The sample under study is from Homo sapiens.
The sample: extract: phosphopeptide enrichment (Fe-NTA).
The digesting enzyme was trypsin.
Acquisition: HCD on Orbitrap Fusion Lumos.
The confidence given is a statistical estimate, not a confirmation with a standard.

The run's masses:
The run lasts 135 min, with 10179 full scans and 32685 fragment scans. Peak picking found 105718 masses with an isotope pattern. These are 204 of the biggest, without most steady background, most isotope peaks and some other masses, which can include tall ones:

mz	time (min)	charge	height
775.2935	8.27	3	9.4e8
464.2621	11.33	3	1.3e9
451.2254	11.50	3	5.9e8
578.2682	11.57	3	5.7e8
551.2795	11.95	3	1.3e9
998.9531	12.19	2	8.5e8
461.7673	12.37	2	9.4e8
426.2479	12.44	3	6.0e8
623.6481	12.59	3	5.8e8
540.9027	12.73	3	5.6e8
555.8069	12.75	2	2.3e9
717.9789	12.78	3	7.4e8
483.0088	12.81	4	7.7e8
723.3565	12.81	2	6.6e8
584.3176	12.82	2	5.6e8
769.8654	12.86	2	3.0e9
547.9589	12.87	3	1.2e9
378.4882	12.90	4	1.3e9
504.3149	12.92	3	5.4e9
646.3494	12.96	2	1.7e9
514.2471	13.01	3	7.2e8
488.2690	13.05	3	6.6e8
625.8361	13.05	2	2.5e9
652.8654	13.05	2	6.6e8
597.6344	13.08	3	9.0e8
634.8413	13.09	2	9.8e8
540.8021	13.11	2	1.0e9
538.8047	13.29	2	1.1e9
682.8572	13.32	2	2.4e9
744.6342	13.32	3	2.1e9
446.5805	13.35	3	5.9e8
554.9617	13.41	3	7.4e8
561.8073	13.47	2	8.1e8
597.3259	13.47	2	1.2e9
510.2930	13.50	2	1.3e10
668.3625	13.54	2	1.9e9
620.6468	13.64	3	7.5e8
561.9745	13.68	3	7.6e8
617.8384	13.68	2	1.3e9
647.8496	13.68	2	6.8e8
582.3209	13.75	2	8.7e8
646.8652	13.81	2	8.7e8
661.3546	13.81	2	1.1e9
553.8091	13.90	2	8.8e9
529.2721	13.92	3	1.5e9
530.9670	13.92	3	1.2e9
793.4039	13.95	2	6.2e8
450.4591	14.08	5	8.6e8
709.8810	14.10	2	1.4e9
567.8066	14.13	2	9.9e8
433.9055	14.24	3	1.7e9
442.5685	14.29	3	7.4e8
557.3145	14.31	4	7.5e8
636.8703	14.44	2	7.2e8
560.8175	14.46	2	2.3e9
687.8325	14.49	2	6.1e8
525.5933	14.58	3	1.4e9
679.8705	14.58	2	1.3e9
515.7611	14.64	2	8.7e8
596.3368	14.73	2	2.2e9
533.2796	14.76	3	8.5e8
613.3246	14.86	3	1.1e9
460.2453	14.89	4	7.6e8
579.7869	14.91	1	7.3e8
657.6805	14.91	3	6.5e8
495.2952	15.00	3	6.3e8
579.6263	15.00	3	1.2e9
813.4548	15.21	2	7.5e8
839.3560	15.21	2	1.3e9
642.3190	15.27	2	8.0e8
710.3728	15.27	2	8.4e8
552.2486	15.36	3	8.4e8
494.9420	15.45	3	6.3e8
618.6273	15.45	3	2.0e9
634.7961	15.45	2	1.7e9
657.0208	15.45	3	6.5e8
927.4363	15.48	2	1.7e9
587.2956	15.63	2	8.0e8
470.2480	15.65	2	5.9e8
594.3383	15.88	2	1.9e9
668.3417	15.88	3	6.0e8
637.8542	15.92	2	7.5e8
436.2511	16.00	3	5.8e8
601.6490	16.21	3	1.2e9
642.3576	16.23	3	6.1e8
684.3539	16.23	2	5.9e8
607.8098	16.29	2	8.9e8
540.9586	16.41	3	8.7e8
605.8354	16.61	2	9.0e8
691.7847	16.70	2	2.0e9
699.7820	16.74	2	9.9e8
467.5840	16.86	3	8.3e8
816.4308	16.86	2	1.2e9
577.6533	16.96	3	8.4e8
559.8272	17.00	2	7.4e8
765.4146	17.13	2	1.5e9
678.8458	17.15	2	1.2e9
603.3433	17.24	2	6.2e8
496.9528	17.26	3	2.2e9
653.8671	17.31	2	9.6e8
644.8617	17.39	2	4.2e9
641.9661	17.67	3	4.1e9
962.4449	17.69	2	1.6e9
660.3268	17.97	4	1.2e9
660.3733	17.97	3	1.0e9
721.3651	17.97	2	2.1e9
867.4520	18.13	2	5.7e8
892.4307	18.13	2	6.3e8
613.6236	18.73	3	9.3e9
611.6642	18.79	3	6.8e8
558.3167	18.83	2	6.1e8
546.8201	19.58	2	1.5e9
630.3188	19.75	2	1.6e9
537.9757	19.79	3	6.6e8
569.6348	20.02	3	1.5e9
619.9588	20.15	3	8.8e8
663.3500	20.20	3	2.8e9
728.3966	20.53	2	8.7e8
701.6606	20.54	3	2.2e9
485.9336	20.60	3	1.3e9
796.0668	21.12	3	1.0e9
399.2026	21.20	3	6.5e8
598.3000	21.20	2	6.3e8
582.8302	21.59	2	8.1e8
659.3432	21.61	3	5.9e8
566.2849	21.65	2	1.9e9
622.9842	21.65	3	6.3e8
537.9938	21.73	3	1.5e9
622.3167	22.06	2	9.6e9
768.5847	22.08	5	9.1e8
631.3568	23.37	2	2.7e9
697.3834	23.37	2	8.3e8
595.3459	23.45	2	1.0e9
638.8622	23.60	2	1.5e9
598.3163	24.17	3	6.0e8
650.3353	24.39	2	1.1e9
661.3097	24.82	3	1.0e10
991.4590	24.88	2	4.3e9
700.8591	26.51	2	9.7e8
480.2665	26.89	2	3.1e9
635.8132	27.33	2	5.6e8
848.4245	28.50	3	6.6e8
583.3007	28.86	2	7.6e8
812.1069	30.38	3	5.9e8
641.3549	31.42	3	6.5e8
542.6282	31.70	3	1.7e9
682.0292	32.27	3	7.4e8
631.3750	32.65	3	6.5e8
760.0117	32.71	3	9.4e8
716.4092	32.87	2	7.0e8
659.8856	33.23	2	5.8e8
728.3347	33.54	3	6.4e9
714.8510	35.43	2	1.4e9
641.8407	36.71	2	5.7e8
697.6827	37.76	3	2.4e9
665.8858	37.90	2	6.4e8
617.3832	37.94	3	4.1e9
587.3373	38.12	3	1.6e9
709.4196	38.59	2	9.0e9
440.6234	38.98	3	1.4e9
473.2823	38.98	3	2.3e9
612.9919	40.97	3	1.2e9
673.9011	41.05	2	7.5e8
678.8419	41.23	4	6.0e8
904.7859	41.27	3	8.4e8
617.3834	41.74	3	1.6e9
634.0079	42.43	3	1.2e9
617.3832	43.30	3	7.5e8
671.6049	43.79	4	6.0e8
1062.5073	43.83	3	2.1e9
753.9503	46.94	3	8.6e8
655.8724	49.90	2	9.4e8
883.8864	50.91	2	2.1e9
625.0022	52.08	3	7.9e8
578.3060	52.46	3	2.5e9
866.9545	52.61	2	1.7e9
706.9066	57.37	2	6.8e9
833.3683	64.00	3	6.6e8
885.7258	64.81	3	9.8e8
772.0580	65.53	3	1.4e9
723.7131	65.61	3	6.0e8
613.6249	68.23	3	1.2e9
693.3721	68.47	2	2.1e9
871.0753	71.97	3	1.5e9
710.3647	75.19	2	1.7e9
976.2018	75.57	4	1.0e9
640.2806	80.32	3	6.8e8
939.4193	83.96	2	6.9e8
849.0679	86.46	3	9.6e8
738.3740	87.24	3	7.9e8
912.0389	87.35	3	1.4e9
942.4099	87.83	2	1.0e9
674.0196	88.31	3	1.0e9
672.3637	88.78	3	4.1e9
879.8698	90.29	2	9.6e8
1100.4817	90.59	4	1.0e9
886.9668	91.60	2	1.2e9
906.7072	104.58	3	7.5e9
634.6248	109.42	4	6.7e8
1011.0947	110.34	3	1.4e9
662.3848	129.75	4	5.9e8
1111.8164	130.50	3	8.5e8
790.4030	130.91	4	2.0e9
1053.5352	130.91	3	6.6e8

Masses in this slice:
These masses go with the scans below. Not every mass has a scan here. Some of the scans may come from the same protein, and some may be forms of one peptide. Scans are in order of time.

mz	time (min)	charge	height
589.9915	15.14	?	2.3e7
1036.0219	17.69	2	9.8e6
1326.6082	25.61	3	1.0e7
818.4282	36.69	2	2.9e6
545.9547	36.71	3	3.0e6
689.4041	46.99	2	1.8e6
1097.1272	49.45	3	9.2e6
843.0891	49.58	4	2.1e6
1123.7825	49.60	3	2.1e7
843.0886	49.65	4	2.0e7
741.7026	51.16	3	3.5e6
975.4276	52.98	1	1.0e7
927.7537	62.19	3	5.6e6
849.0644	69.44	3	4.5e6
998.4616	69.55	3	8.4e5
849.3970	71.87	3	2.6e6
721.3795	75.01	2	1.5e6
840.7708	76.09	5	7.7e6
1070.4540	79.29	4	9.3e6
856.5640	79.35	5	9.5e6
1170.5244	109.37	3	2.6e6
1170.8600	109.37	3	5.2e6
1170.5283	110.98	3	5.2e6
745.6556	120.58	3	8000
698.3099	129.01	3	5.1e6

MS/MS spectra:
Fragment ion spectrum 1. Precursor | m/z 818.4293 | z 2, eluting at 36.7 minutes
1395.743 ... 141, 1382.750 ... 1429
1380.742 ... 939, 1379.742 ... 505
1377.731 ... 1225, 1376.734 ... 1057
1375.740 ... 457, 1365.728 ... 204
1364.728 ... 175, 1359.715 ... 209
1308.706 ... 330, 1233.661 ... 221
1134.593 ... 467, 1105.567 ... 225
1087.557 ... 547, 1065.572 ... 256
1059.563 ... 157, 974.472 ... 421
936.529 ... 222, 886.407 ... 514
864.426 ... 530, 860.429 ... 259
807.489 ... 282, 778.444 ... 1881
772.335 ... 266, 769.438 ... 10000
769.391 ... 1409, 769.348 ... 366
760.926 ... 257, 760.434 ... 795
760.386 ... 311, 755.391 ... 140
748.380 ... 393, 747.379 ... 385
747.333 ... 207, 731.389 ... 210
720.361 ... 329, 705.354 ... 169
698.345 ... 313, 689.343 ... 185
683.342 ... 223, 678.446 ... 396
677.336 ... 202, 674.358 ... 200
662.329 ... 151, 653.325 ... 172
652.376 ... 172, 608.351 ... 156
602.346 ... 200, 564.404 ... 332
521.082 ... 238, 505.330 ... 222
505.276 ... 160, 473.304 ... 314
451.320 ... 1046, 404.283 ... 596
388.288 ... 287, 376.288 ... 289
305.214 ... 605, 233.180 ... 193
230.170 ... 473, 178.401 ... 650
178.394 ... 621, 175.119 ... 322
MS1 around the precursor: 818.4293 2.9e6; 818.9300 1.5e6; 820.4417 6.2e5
Proposed sequence: [TMTpro]-VS[Phospho]EEENLK[TMTpro], 99%
Peak assignments:
305.214,tag ion
376.288,a1
404.283,b1
451.320,y1
473.304,b2-H3PO4
564.404,y2
602.346,b3-H3PO4
678.446,y3
731.389,b4-H3PO4
769.438,parent-H3PO4²⁺
807.489,y4
860.429,b5-H3PO4
936.529,y5
974.472,b6-H3PO4
1065.572,y6
1087.557,b7-H3PO4
1134.593,y7-H3PO4

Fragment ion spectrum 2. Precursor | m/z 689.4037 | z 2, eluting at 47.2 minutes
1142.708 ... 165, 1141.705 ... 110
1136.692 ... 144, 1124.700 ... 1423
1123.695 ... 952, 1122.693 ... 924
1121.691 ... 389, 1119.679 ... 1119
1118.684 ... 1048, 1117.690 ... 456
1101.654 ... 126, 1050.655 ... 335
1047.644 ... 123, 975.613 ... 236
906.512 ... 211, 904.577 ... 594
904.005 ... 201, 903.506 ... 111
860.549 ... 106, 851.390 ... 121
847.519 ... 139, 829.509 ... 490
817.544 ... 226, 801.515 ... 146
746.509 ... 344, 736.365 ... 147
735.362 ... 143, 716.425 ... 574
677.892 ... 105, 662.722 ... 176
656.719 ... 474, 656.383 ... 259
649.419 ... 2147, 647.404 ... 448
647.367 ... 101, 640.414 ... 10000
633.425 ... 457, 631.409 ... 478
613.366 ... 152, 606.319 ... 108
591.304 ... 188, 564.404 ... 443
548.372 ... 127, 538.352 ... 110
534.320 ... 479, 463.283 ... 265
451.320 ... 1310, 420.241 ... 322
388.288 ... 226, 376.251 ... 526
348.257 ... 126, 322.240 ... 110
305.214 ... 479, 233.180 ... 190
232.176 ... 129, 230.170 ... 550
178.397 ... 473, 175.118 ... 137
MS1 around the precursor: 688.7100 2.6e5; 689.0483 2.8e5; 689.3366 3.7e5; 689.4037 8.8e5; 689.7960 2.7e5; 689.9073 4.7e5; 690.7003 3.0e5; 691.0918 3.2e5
Proposed sequence: [TMTpro]-ASAIS[Phospho]IK[TMTpro], 99%
Peak assignments:
305.214,tag ion
348.257,a1
376.251,b1
451.320,y1
463.283,b2
534.320,b3
564.404,y2
633.425,y3-H3PO4
640.414,parent-H3PO4²⁺
647.404,b4
716.425,b5-H3PO4
746.509,y4-H3PO4
817.544,y5-H3PO4
829.509,b6-H3PO4
904.577,y6-H3PO4

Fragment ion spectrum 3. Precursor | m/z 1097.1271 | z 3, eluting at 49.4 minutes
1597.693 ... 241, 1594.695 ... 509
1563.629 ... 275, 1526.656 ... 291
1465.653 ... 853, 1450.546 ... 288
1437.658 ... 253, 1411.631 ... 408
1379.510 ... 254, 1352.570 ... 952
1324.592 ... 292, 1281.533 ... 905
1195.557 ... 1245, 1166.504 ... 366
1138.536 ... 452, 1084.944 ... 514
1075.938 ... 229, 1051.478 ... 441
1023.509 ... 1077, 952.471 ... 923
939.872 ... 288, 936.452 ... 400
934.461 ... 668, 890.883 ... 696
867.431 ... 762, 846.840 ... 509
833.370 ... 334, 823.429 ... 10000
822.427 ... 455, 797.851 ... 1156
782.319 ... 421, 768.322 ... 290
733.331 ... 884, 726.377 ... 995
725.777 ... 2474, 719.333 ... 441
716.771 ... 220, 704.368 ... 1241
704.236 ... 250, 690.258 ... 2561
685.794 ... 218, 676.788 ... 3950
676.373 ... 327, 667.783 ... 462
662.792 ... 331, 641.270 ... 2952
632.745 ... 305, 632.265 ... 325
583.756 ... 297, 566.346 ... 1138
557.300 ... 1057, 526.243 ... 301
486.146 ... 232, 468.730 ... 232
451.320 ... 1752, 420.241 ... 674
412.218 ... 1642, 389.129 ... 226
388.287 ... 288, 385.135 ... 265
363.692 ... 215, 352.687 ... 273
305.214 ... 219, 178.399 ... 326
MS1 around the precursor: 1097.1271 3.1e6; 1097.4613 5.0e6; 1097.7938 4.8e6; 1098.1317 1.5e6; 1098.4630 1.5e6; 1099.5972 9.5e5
Proposed sequence: [TMTpro]-DHFYS[Phospho]DDDAIEADSEGDAEPC[Carbamidomethyl]DK[TMTpro], 99%
Peak assignments:
305.214,tag ion
352.687,b3²⁺
363.692,y3²⁺
389.129,int. DSEG
412.218,y4²⁺
420.241,b1
451.320,y1
468.730,b5-H3PO4²⁺
526.243,b6-H3PO4²⁺
557.300,b2
566.346,y2
583.756,b7-H3PO4²⁺
632.745,b7²⁺
641.270,b8-H3PO4²⁺
676.373,a3
676.788,b9-H3PO4²⁺
690.258,b8²⁺
704.368,b3
716.771,b9-H2O²⁺
725.777,b9²⁺
726.377,y3
733.331,b10-H3PO4²⁺
782.319,b10²⁺
797.851,b11-H3PO4²⁺
823.429,y4
833.370,b12-H3PO4²⁺
846.840,b11²⁺
867.431,b4
890.883,b13-H3PO4²⁺
934.461,y5-H2O
936.452,b5-H3PO4
939.872,b13²⁺
952.471,y5
1023.509,y6
1051.478,b6-H3PO4
1084.944,b17-H3PO4²⁺
1138.536,y7
1166.504,b7-H3PO4
1195.557,y8
1281.533,b8-H3PO4
1324.592,y9
1352.570,b9-H3PO4
1379.510,b8
1411.631,y10
1450.546,b9
1465.653,b10-H3PO4
1526.656,y11
1563.629,b10
1594.695,b11-H3PO4
1597.693,y12

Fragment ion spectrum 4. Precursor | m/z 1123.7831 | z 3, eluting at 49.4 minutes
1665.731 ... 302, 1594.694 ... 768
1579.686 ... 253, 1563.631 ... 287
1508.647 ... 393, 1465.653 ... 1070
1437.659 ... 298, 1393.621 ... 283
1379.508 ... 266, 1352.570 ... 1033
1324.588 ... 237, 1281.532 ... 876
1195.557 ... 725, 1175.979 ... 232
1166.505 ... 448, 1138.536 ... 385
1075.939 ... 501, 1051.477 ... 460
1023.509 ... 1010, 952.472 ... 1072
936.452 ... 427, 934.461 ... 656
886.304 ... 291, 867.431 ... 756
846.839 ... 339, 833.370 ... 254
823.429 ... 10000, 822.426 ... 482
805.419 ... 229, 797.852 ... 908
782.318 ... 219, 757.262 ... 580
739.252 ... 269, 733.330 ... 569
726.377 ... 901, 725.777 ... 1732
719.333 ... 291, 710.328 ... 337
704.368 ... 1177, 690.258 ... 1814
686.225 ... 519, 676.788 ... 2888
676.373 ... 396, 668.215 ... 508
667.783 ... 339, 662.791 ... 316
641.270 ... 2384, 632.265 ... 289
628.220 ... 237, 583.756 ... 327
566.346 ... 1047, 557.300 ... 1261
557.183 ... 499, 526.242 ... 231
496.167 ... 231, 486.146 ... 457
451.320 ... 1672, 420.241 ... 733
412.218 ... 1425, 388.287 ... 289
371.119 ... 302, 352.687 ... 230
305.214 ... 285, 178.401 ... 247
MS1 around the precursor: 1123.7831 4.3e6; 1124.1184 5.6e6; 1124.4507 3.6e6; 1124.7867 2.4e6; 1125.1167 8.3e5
Relative to scan 3, the neutral mass is about 79.97 Da heavier. Shared peaks include scan 3's y3, y4, y4²⁺, y5, y6, y7, y8 and y9.
Proposed sequence: [TMTpro]-DHFYS[Phospho]DDDAIEADS[Phospho]EGDAEPC[Carbamidomethyl]DK[TMTpro], 99%
Peak assignments:
305.214,tag ion
352.687,b3²⁺
412.218,y4²⁺
420.241,b1
451.320,y1
526.242,b6-H3PO4²⁺
557.300,b2
566.346,y2
583.756,b7-H3PO4²⁺
641.270,b8-H3PO4²⁺
676.373,a3
676.788,b9-H3PO4²⁺
690.258,b8²⁺
704.368,b3
725.777,b9²⁺
726.377,y3
733.330,b10-H3PO4²⁺
782.318,b10²⁺
797.852,b11-H3PO4²⁺
805.419,y4-H2O
823.429,y4
833.370,b12-H3PO4²⁺
846.839,b11²⁺
867.431,b4
934.461,y5-H2O
936.452,b5-H3PO4
952.472,y5
1023.509,y6
1051.477,b6-H3PO4
1138.536,y7
1166.505,b7-H3PO4
1195.557,y8
1281.532,b8-H3PO4
1324.588,y9
1352.570,b9-H3PO4
1379.508,b8
1393.621,y10-H3PO4
1465.653,b10-H3PO4
1508.647,y11-H3PO4
1563.631,b10
1579.686,y12-H3PO4
1594.694,b11-H3PO4
1665.731,b12-H3PO4

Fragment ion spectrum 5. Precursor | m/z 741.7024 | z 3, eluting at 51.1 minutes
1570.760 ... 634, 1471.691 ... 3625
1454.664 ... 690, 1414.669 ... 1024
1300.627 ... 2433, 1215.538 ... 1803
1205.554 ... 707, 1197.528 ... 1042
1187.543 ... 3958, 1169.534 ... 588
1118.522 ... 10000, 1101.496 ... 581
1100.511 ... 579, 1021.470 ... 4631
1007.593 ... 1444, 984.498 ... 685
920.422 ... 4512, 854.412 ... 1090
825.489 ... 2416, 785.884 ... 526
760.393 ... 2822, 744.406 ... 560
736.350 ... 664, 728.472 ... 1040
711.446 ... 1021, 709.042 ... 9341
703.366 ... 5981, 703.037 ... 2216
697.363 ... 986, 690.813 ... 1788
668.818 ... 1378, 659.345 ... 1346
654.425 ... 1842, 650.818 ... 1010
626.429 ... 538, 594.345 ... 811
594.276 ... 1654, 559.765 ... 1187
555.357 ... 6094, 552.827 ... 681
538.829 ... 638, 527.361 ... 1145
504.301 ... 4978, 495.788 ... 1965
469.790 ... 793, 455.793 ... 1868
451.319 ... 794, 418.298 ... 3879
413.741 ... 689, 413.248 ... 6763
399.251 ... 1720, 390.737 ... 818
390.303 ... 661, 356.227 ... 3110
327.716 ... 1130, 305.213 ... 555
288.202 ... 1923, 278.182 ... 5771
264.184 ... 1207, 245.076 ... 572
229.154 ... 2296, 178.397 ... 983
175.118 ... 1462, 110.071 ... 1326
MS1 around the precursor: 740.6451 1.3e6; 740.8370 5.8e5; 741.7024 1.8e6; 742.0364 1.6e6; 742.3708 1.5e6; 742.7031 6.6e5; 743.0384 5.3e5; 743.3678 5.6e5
Proposed sequence: [TMTpro]-LHVGNIS[Phospho]PTC[Carbamidomethyl]TNQELR, 99%
Peak assignments:
110.071,imm(H)
175.118,y1
278.182,b2²⁺
288.202,y2
305.213,tag ion
327.716,b3²⁺
356.227,b4²⁺
390.303,a1
413.248,b5²⁺
418.298,b1
469.790,b6²⁺
504.301,b7-H3PO4²⁺
527.361,a2
552.827,b8-H3PO4²⁺
555.357,b2
559.765,y9²⁺
594.276,y10-H3PO4²⁺
626.429,a3
650.818,y11-H3PO4²⁺
654.425,b3
659.345,y5
709.042,parent-H3PO4³⁺
711.446,b4
736.350,y13-H3PO4²⁺
760.393,y6
785.884,y14-H3PO4²⁺
825.489,b5
854.412,y15-H3PO4²⁺
920.422,y7
1007.593,b7-H3PO4
1021.470,y8
1100.511,y9-H2O
1101.496,y9-NH3
1118.522,y9
1187.543,y10-H3PO4
1300.627,y11-H3PO4
1414.669,y12-H3PO4
1471.691,y13-H3PO4
1570.760,y14-H3PO4

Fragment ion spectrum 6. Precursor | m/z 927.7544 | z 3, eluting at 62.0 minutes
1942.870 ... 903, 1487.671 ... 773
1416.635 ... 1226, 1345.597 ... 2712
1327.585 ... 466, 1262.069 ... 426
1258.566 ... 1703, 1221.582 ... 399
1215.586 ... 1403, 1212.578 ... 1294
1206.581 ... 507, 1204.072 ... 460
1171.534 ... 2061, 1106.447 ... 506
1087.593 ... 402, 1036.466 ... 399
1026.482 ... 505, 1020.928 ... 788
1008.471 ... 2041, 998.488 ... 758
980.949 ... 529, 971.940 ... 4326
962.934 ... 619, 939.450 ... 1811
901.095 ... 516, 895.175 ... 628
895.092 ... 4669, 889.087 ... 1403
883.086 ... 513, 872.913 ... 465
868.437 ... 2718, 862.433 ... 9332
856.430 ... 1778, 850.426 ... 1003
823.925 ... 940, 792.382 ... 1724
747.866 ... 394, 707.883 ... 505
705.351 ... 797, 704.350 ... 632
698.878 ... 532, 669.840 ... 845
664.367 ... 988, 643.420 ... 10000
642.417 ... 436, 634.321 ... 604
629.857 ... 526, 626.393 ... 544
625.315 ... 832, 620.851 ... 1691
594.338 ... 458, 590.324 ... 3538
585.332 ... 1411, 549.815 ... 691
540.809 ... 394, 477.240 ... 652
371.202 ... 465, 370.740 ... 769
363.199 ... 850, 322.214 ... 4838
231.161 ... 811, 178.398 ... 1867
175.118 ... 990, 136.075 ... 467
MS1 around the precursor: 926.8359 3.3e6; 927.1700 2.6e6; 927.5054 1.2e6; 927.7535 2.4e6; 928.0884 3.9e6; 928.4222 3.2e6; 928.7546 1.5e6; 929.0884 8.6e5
Proposed sequence: [TMTpro]-RLS[Phospho]PPSSSAASSYS[Phospho]FSDLNSTR, 99%
Peak assignments:
136.075,imm(Y)
175.118,y1
231.161,b1²⁺
322.214,b3-H3PO4²⁺
363.199,y3
370.740,b4-H3PO4²⁺
371.202,b3²⁺
477.240,y4
549.815,b8-H3PO4²⁺
585.332,b9-H3PO4²⁺
590.324,y5
620.851,b10-H3PO4²⁺
625.315,b9-H2O²⁺
634.321,b9²⁺
643.420,b3-H3PO4
664.367,b11-H3PO4²⁺
669.840,b10²⁺
704.350,b11-H2O²⁺
705.351,y6
707.883,b12-H3PO4²⁺
747.866,b12-H2O²⁺
792.382,y7
872.913,b14-H3PO4²⁺
895.092,parent-H3PO4³⁺
939.450,y8
971.940,y19-H3PO4²⁺
1008.471,y9-H3PO4
1020.928,y19²⁺
1106.447,y9
1171.534,y10-H3PO4
1258.566,y11-H3PO4
1345.597,y12-H3PO4
1416.635,y13-H3PO4
1487.671,y14-H3PO4
1942.870,y19-H3PO4

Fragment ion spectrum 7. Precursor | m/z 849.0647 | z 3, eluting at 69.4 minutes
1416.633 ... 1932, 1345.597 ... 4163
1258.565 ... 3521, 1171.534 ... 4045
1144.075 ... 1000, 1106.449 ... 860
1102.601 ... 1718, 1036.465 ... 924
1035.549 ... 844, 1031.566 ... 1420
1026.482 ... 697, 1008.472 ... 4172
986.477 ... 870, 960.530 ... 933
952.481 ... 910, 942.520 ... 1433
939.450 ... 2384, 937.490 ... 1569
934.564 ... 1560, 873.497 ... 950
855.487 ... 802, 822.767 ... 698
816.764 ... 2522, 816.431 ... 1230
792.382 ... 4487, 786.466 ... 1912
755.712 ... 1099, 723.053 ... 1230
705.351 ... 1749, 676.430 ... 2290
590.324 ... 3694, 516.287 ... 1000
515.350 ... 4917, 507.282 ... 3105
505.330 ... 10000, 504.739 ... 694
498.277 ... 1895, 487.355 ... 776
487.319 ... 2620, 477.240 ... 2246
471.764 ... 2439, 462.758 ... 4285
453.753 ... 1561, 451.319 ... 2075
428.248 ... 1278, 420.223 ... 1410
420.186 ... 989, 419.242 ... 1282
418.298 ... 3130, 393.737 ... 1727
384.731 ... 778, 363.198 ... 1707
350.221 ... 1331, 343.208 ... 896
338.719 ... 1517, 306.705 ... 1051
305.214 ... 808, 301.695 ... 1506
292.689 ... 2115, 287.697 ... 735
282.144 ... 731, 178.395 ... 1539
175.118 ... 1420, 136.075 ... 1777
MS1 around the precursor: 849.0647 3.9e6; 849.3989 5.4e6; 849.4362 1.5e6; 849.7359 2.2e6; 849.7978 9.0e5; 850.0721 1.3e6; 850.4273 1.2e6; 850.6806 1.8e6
Against scan 6, the neutral mass is about 236.07 Da lighter. The peaks in common include that scan's y1, y3, y4, y5, y6, y7, y8 and y9.
Proposed sequence: [TMTpro]-LSPPSSSAASSYS[Phospho]FSDLNSTR, 98%
Peak assignments:
136.075,imm(Y)
175.118,y1
282.144,int. SPP
305.214,tag ion
363.198,y3
418.298,b1
477.240,y4
487.319,b2-H2O
504.739,y9-H3PO4²⁺
505.330,b2
590.324,y5
705.351,y6
786.466,b5
792.382,y7
855.487,b6-H2O
873.497,b6
939.450,y8
942.520,b7-H2O
960.530,b7
1008.472,y9-H3PO4
1031.566,b8
1102.601,b9
1106.449,y9
1171.534,y10-H3PO4
1258.565,y11-H3PO4
1345.597,y12-H3PO4
1416.633,y13-H3PO4

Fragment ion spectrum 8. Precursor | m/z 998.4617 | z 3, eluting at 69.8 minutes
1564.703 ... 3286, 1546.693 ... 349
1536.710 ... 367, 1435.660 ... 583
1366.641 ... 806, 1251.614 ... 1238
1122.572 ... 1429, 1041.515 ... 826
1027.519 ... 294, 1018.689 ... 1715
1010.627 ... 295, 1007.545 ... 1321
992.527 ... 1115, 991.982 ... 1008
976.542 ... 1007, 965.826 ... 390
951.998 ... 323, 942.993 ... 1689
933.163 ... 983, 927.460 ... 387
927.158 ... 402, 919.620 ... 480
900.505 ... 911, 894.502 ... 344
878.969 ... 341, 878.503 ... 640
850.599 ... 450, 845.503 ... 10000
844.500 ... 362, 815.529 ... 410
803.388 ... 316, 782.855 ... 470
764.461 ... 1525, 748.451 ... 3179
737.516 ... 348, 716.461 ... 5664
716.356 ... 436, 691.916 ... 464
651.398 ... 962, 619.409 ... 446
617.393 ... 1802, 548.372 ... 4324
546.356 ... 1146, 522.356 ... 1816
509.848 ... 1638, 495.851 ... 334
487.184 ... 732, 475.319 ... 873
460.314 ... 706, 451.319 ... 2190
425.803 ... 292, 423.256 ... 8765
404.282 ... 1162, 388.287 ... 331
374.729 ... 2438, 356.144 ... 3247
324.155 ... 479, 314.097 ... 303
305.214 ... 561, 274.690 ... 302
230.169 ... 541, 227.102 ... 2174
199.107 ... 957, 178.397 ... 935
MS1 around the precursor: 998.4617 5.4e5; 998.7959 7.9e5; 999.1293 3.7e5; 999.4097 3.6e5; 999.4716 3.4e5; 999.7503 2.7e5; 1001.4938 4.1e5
Proposed sequence: [TMTpro]-VAAAFNEDEDS[Phospho]EPEEMPPEAK[TMTpro], 99%
Peak assignments:
199.107,int. EP-CO
227.102,int. EP
305.214,tag ion
324.155,int. PPE
356.144,int. EPE
374.729,y4²⁺
404.282,b1
423.256,y5²⁺
451.319,y1
475.319,b2
487.184,int. PEEM
522.356,y2
546.356,b3
617.393,b4
651.398,y3
748.451,y4
764.461,b5
845.503,y5
878.503,b6
976.542,y6
1007.545,b7
1122.572,b8
1251.614,b9
1366.641,b10
1435.660,b11-H3PO4
1564.703,b12-H3PO4

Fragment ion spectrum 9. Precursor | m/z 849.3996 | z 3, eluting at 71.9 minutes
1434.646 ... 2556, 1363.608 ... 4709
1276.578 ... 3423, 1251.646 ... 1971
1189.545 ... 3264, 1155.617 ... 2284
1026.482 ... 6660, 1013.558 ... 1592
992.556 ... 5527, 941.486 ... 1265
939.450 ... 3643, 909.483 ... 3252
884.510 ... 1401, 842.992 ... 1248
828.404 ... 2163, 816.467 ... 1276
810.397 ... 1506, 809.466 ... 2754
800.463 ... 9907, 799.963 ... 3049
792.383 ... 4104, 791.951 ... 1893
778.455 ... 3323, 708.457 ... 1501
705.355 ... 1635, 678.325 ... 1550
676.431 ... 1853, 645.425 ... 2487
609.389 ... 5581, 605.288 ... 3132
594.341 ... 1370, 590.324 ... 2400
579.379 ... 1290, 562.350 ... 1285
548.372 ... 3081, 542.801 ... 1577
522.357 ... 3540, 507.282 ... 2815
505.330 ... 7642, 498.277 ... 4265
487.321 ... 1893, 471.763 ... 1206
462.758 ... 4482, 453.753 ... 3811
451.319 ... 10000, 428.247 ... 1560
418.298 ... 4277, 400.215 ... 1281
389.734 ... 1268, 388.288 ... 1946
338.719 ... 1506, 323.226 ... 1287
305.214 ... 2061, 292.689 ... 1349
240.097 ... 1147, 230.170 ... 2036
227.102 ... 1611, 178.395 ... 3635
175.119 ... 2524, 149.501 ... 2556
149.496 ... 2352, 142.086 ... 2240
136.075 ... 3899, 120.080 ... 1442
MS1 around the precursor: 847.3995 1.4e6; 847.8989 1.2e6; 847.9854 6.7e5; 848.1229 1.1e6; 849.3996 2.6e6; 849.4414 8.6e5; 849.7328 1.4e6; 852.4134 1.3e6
Proposed sequence: [TMTpro]-LSPPS[Phospho]SSAASSYSFSDLNSTR as its M+1 isotope, 45% or [TMTpro]-LSPPSS[Phospho]SAASSYSFSDLNSTR as its M+1 isotope, 45% or [TMTpro]-LS[Phospho]PPSSSAASSYSFSDLNSTR as its M+1 isotope, 10%
Peak assignments (first sequence):
120.080,imm(F)
136.075,imm(Y)
175.119,y1
305.214,tag ion
418.298,b1
487.321,b2-H2O
505.330,b2
590.324,y5
705.355,y6
792.383,y7
939.450,y8
1013.558,b8-H3PO4
1026.482,y9
1189.545,y10
1276.578,y11
1363.608,y12
1434.646,y13

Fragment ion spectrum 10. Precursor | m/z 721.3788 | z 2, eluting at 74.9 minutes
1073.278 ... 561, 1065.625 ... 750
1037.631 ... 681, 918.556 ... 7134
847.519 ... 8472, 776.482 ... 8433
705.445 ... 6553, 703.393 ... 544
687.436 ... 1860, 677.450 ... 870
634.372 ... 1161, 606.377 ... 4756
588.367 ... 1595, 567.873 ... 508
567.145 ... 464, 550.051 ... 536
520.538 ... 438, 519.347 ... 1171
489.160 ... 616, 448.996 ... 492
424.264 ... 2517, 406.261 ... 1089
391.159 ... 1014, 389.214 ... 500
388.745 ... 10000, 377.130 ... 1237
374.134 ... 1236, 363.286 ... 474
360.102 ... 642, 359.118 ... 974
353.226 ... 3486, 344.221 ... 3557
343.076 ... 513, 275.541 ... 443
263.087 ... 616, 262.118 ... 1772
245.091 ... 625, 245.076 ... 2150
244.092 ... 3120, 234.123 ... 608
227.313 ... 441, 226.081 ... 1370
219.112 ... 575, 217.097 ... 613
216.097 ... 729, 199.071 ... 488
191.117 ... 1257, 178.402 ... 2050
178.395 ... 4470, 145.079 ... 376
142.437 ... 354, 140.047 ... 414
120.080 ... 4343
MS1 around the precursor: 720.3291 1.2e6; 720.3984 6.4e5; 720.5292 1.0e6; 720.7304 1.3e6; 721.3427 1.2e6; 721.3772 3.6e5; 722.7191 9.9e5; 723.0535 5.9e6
Proposed sequence: [TMTpro]-TLSVAAAFNED, 99%
Peak assignments:
120.080,imm(F)
191.117,int. AF-CO
216.097,int. NE-CO
219.112,int. AF
226.081,int. NE-H2O
234.123,int. FN-CO
244.092,int. NE
245.076,y2-H2O
262.118,int. FN
263.087,y2
359.118,y3-H2O
360.102,y3-NH3
377.130,y3
391.159,int. FNE
406.261,b1
519.347,b2
588.367,b3-H2O
606.377,b3
677.450,a4
687.436,b4-H2O
705.445,b4
776.482,b5
847.519,b6
918.556,b7
1037.631,a8
1065.625,b8

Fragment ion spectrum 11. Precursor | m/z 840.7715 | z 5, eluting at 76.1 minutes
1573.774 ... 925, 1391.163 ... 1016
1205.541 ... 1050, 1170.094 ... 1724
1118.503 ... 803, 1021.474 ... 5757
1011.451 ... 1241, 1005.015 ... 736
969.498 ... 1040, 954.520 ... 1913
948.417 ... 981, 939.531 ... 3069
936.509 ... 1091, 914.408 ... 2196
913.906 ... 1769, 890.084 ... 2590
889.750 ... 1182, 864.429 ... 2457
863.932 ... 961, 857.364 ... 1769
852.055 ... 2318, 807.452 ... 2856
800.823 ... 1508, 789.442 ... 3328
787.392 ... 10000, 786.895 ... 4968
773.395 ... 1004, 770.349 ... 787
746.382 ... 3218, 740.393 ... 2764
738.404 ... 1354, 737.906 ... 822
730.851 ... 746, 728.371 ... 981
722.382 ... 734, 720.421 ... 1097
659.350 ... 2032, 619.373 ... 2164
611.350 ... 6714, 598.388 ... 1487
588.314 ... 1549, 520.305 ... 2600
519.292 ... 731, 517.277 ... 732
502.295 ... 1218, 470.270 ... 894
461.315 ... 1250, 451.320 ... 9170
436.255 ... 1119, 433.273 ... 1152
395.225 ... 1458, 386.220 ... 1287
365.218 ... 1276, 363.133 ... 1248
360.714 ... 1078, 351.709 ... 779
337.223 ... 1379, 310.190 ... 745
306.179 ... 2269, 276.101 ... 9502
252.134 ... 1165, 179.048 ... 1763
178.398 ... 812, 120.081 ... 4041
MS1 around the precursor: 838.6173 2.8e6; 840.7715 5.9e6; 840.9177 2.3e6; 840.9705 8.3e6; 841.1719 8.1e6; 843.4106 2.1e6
Proposed sequence: [TMTpro]-QSVTSFPDADAFHHQVHDDDLLS[Phospho]S[Phospho]SEEEC[Carbamidomethyl]K[TMTpro] as its M+1 isotope, 40% or [TMTpro]-QSVTSFPDADAFHHQVHDDDLLS[Phospho]SS[Phospho]EEEC[Carbamidomethyl]K[TMTpro] as its M+1 isotope, 25% or [TMTpro]-QSVTSFPDADAFHHQVHDDDLLSS[Phospho]S[Phospho]EEEC[Carbamidomethyl]K[TMTpro] as its M+1 isotope, 25%
Peak assignments (first sequence):
120.081,imm(F)
306.179,y2²⁺
433.273,b1
451.320,y1
502.295,b2-H2O
520.305,b2
611.350,y2
619.373,b3
720.421,b4
722.382,y3-H2O
740.393,y3
789.442,b5-H2O
807.452,b5
852.055,b20³⁺
889.750,b21³⁺
890.084,b21³⁺ M+1
936.509,b6-H2O
954.520,b6

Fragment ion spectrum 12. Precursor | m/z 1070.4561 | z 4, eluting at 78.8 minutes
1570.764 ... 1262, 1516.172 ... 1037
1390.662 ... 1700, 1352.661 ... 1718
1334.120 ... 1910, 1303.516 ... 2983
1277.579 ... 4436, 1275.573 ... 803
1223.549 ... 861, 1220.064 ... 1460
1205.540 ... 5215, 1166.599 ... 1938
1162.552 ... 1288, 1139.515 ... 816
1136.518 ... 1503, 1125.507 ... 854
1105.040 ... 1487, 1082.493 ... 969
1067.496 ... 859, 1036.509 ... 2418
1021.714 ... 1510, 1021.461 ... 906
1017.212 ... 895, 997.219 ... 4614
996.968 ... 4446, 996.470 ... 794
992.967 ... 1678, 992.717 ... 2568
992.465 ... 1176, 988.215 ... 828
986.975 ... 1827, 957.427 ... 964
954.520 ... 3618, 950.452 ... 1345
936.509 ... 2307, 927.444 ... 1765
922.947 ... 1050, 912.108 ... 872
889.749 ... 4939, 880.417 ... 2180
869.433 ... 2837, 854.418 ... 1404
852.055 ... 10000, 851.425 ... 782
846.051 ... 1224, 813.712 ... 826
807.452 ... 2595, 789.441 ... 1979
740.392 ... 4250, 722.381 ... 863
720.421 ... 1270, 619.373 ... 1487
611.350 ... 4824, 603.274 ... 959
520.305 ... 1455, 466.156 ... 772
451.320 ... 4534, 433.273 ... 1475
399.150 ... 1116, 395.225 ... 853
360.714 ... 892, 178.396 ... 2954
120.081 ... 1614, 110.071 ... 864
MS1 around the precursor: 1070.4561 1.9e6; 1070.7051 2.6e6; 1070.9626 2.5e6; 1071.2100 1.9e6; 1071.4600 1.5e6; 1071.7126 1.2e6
Proposed sequence: [TMTpro]-QSVTSFPDADAFHHQVHDDDLLS[Phospho]S[Phospho]S[Phospho]EEEC[Carbamidomethyl]K[TMTpro], 98%
Peak assignments:
110.071,imm(H)
120.081,imm(F)
399.150,int. PDAD
433.273,b1
451.320,y1
520.305,b2
611.350,y2
619.373,b3
720.421,b4
722.381,y3-H2O
740.392,y3
789.441,b5-H2O
807.452,b5
813.712,b19³⁺
851.425,y4-H2O
852.055,b20³⁺
854.418,b13²⁺
869.433,y4
889.749,b21³⁺
922.947,b14²⁺
927.444,b22³⁺
936.509,b6-H2O
954.520,b6
986.975,b15²⁺
1036.509,b16²⁺
1067.496,y6-H3PO4
1105.040,b17²⁺
1162.552,b18²⁺
1166.599,b8
1220.064,b19²⁺
1277.579,b20²⁺
1334.120,b21²⁺
1352.661,b10
1390.662,b22²⁺
1570.764,b12

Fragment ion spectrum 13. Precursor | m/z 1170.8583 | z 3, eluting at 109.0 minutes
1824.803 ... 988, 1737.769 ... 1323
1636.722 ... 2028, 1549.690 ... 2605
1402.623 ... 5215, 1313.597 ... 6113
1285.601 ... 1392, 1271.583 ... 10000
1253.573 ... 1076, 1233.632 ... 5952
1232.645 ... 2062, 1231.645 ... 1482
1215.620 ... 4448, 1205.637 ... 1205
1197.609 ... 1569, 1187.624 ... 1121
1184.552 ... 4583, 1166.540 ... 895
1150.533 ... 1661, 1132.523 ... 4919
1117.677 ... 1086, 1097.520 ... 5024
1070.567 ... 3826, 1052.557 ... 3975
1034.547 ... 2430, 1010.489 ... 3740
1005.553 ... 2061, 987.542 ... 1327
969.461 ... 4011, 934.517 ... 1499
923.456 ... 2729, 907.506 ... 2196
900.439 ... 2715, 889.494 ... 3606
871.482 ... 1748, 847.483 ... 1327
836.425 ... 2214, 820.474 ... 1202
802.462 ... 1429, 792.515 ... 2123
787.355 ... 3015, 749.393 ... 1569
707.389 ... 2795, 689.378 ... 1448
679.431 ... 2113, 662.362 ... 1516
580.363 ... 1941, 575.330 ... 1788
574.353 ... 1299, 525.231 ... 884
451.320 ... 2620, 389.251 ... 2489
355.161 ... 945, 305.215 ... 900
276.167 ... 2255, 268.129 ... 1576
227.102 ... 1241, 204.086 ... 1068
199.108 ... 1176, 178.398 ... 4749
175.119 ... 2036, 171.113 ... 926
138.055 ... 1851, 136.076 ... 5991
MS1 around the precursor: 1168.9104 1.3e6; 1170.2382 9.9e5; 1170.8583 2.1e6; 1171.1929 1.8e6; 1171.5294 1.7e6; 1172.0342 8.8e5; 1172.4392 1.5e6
Proposed sequence: [TMTpro]-SS[Phospho]LDLSYYPTSSSTSFMSSSSSSSSWLTR as its M+1 isotope, 75% or [TMTpro]-S[Phospho]SLDLSYYPTSSSTSFMSSSSSSSSWLTR as its M+1 isotope, 20%
Peak assignments (first sequence):
136.076,imm(Y)
171.113,int. PT-CO
175.119,y1
199.108,int. PT
276.167,y2
305.215,tag ion
389.251,y3
525.231,int. YYPT
574.353,b3-H3PO4
575.330,y4
662.362,y5
689.378,b4-H3PO4
749.393,y6
787.355,b4
802.462,b5-H3PO4
836.425,y7
889.494,b6-H3PO4
900.439,b5
923.456,y8
969.461,b6-H2O
1010.489,y9
1052.557,b7-H3PO4
1097.520,y10
1132.523,b7-H2O
1150.533,b7
1166.540,y11-H2O
1184.552,y11
1215.620,b8-H3PO4
1253.573,y12-H2O
1271.583,y12
1285.601,a8
1313.597,b8
1402.623,y13
1549.690,y14
1636.722,y15
1737.769,y16
1824.803,y17

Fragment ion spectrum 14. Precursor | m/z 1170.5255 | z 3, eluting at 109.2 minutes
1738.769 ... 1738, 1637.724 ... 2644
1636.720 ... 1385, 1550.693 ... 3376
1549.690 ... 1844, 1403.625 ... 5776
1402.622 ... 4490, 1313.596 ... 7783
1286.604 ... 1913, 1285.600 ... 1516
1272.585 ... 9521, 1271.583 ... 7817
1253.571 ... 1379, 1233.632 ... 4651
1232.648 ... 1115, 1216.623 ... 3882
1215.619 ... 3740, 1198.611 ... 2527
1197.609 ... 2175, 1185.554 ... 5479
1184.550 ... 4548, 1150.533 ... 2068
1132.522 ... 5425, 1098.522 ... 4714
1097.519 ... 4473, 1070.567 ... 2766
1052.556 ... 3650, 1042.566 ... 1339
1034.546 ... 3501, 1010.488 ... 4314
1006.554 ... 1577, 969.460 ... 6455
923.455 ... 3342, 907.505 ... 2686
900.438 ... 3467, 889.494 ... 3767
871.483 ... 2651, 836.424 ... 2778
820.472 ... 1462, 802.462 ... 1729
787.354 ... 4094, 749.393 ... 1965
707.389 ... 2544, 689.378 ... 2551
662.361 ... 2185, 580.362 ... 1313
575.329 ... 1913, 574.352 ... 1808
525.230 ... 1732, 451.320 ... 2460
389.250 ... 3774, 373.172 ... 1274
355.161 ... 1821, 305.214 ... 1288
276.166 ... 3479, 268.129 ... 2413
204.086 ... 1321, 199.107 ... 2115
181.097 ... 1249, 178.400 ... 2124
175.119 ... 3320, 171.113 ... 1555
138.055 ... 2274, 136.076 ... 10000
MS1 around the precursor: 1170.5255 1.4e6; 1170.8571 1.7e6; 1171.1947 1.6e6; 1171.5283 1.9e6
Proposed sequence: [TMTpro]-SS[Phospho]LDLSYYPTSSSTSFMSSSSSSSSWLTR, 75% or [TMTpro]-S[Phospho]SLDLSYYPTSSSTSFMSSSSSSSSWLTR, 20%
Peak assignments (first sequence):
136.076,imm(Y)
171.113,int. PT-CO
175.119,y1
181.097,int. PT-H2O
199.107,int. PT
276.166,y2
305.214,tag ion
373.172,int. PTSS
389.250,y3
525.230,int. YYPT
574.352,b3-H3PO4
575.329,y4
662.361,y5
689.378,b4-H3PO4
749.393,y6
787.354,b4
802.462,b5-H3PO4
836.424,y7
889.494,b6-H3PO4
900.438,b5
923.455,y8
969.460,b6-H2O
1010.488,y9
1052.556,b7-H3PO4
1097.519,y10
1098.522,y10 M+1
1132.522,b7-H2O
1150.533,b7
1184.550,y11
1185.554,y11 M+1
1215.619,b8-H3PO4
1216.623,b8-H3PO4 M+1
1253.571,y12-H2O
1271.583,y12
1272.585,y12 M+1
1285.600,a8
1286.604,a8 M+1
1313.596,b8
1402.622,y13
1403.625,y13 M+1
1549.690,y14
1550.693,y14 M+1
1636.720,y15
1637.724,y15 M+1

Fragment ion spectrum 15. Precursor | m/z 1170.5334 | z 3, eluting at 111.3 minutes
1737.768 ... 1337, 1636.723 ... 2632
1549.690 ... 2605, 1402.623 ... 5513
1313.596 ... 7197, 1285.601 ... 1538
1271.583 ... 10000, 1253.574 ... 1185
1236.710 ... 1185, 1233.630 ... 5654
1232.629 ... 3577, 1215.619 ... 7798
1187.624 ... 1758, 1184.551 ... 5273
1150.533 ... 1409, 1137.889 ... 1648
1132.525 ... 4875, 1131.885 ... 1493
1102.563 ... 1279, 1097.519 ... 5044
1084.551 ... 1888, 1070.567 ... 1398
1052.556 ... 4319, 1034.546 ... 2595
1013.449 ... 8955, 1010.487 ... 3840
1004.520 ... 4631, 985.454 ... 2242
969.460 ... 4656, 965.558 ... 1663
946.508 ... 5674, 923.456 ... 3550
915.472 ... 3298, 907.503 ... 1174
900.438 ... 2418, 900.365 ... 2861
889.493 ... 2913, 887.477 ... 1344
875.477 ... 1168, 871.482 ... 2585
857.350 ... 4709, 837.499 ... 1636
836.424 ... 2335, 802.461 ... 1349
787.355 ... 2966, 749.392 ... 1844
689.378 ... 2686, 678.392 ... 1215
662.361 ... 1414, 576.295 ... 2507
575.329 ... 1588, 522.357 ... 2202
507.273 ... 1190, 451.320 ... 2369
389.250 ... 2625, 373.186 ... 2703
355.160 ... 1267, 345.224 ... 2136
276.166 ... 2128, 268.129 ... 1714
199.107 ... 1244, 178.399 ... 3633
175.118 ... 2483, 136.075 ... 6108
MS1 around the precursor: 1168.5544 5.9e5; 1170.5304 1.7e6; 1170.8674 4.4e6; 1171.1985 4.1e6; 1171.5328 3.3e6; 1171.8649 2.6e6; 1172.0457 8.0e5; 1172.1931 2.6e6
Proposed sequence: [TMTpro]-SS[Phospho]LDLSYYPTSSSTSFMSSSSSSSSWLTR, 65% or [TMTpro]-S[Phospho]SLDLSYYPTSSSTSFMSSSSSSSSWLTR, 20%
Peak assignments (first sequence):
136.075,imm(Y)
175.118,y1
199.107,int. PT
276.166,y2
389.250,y3
575.329,y4
662.361,y5
689.378,b4-H3PO4
749.392,y6
787.355,b4
802.461,b5-H3PO4
836.424,y7
889.493,b6-H3PO4
900.438,b5
923.456,y8
969.460,b6-H2O
1010.487,y9
1052.556,b7-H3PO4
1097.519,y10
1132.525,b7-H2O
1150.533,b7
1184.551,y11
1215.619,b8-H3PO4
1253.574,y12-H2O
1271.583,y12
1285.601,a8
1313.596,b8
1402.623,y13
1549.690,y14
1636.723,y15
1737.768,y16

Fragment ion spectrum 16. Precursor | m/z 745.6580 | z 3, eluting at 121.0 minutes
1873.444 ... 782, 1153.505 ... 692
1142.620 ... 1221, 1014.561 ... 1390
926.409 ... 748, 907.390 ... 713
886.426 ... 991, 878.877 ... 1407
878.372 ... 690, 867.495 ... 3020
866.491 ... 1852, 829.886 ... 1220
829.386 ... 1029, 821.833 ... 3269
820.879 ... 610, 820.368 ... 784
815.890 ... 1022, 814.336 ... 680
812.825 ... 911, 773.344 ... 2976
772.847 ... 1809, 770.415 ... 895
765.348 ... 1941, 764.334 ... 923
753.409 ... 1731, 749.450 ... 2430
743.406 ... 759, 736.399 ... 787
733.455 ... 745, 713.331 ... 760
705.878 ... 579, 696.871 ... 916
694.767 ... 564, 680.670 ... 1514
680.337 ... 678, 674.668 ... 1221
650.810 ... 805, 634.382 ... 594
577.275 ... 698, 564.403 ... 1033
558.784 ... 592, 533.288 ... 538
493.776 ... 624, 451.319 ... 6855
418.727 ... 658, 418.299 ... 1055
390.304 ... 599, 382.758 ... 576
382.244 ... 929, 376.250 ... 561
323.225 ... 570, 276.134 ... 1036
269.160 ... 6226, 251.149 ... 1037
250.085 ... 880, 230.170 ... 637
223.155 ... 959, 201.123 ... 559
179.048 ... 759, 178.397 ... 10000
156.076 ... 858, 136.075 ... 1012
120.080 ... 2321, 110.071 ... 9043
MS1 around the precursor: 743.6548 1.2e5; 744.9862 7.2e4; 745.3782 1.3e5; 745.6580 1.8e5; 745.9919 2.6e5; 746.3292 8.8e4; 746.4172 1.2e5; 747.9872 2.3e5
Proposed sequence: no confident match

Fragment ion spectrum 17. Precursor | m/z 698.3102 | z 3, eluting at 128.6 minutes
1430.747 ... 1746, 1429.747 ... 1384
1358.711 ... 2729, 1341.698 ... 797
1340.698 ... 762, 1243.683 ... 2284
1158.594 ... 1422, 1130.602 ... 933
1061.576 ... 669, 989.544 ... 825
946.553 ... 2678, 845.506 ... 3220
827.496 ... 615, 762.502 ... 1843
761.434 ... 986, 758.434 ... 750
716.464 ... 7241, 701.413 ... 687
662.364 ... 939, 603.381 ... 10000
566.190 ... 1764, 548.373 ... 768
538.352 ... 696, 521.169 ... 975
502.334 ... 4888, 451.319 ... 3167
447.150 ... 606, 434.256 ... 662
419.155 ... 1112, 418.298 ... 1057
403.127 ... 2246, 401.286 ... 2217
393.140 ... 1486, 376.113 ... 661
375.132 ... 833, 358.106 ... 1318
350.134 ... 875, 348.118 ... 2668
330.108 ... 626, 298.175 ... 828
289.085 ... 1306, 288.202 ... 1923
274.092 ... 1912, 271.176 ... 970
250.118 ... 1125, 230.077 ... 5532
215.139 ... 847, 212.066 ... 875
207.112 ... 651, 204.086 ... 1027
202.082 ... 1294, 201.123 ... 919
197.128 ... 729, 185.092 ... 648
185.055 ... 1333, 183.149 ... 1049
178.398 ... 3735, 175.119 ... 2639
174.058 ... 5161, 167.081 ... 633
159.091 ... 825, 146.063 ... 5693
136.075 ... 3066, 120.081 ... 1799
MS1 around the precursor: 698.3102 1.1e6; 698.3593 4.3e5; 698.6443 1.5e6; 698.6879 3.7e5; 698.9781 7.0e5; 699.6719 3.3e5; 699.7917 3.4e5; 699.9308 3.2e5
Proposed sequence: [Acetyl]-MDNYADLS[Phospho]DTELTTLLR, 99%
Peak assignments:
136.075,imm(Y)
146.063,a1
174.058,b1
175.119,y1
197.128,int. LT-H2O
202.082,int. DN-CO
215.139,int. LT
230.077,int. DN
271.176,y2-NH3
288.202,y2
289.085,b2
350.134,int. YAD
375.132,a3
393.140,int. DNY
401.286,y3
403.127,b3
502.334,y4
566.190,b4
603.381,y5
716.464,y6
827.496,y7-H2O
845.506,y7
946.553,y8
1061.576,y9
1130.602,y10-H3PO4
1243.683,y11-H3PO4
1358.711,y12-H3PO4
1429.747,y13-H3PO4
1430.747,y13-H3PO4 M+1

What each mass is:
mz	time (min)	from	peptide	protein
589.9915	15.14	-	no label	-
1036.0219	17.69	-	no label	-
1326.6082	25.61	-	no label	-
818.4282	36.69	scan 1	[TMTpro]-VS[Phospho]EEENLK[TMTpro]	RRP15
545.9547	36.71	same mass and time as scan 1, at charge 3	[TMTpro]-VS[Phospho]EEENLK[TMTpro]	RRP15
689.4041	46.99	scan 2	[TMTpro]-ASAIS[Phospho]IK[TMTpro]	PCNP
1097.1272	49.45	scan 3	[TMTpro]-DHFYS[Phospho]DDDAIEADSEGDAEPC[Carbamidomethyl]DK[TMTpro]	RRP15
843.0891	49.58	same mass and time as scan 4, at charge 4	[TMTpro]-DHFYS[Phospho]DDDAIEADS[Phospho]EGDAEPC[Carbamidomethyl]DK[TMTpro]	RRP15
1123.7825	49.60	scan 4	[TMTpro]-DHFYS[Phospho]DDDAIEADS[Phospho]EGDAEPC[Carbamidomethyl]DK[TMTpro]	RRP15
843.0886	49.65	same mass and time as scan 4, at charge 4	[TMTpro]-DHFYS[Phospho]DDDAIEADS[Phospho]EGDAEPC[Carbamidomethyl]DK[TMTpro]	RRP15
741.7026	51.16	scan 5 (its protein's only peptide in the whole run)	[TMTpro]-LHVGNIS[Phospho]PTC[Carbamidomethyl]TNQELR	RBM4B (rests on one peptide)
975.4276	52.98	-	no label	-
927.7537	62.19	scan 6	[TMTpro]-RLS[Phospho]PPSSSAASSYS[Phospho]FSDLNSTR	EMD
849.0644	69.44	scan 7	[TMTpro]-LSPPSSSAASSYS[Phospho]FSDLNSTR	EMD
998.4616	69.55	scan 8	[TMTpro]-VAAAFNEDEDS[Phospho]EPEEMPPEAK[TMTpro]	PCNP
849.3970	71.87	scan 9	[TMTpro]-LSPPS[Phospho]SSAASSYSFSDLNSTR as its M+1 isotope (site uncertain)	EMD
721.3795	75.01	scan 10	[TMTpro]-TLSVAAAFNED	PCNP
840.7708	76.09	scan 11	[TMTpro]-QSVTSFPDADAFHHQVHDDDLLS[Phospho]S[Phospho]SEEEC[Carbamidomethyl]K[TMTpro] as its M+1 isotope (site uncertain)	EMD
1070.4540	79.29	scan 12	[TMTpro]-QSVTSFPDADAFHHQVHDDDLLS[Phospho]S[Phospho]S[Phospho]EEEC[Carbamidomethyl]K[TMTpro]	EMD
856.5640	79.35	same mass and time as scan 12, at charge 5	[TMTpro]-QSVTSFPDADAFHHQVHDDDLLS[Phospho]S[Phospho]S[Phospho]EEEC[Carbamidomethyl]K[TMTpro]	EMD
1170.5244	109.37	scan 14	[TMTpro]-SS[Phospho]LDLSYYPTSSSTSFMSSSSSSSSWLTR (site uncertain)	EMD
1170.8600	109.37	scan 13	[TMTpro]-SS[Phospho]LDLSYYPTSSSTSFMSSSSSSSSWLTR as its M+1 isotope (site uncertain)	EMD
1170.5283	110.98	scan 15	[TMTpro]-SS[Phospho]LDLSYYPTSSSTSFMSSSSSSSSWLTR (site uncertain)	EMD
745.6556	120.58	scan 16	no label	-
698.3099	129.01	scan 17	[Acetyl]-MDNYADLS[Phospho]DTELTTLLR	EMD

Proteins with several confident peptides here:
- Scans 1, 3 and 4: 2 peptides of RRP15-like protein (RRP15, Q9Y3B9). These scans cover residues 10-17 and 54-76 of its 282 residues.
- Scans 2, 8 and 10: 3 peptides of PEST proteolytic signal-containing nuclear protein (PCNP, Q8WW12). These scans cover residues 83-89 and 106-129 of its 178 residues.
- Scans 6, 7, 9, 11, 12, 13, 14, 15 and 17: 5 peptides of Emerin (EMD, P50402). These scans cover residues 1-17, 47-68, 119-148 and 175-203 of its 254 residues.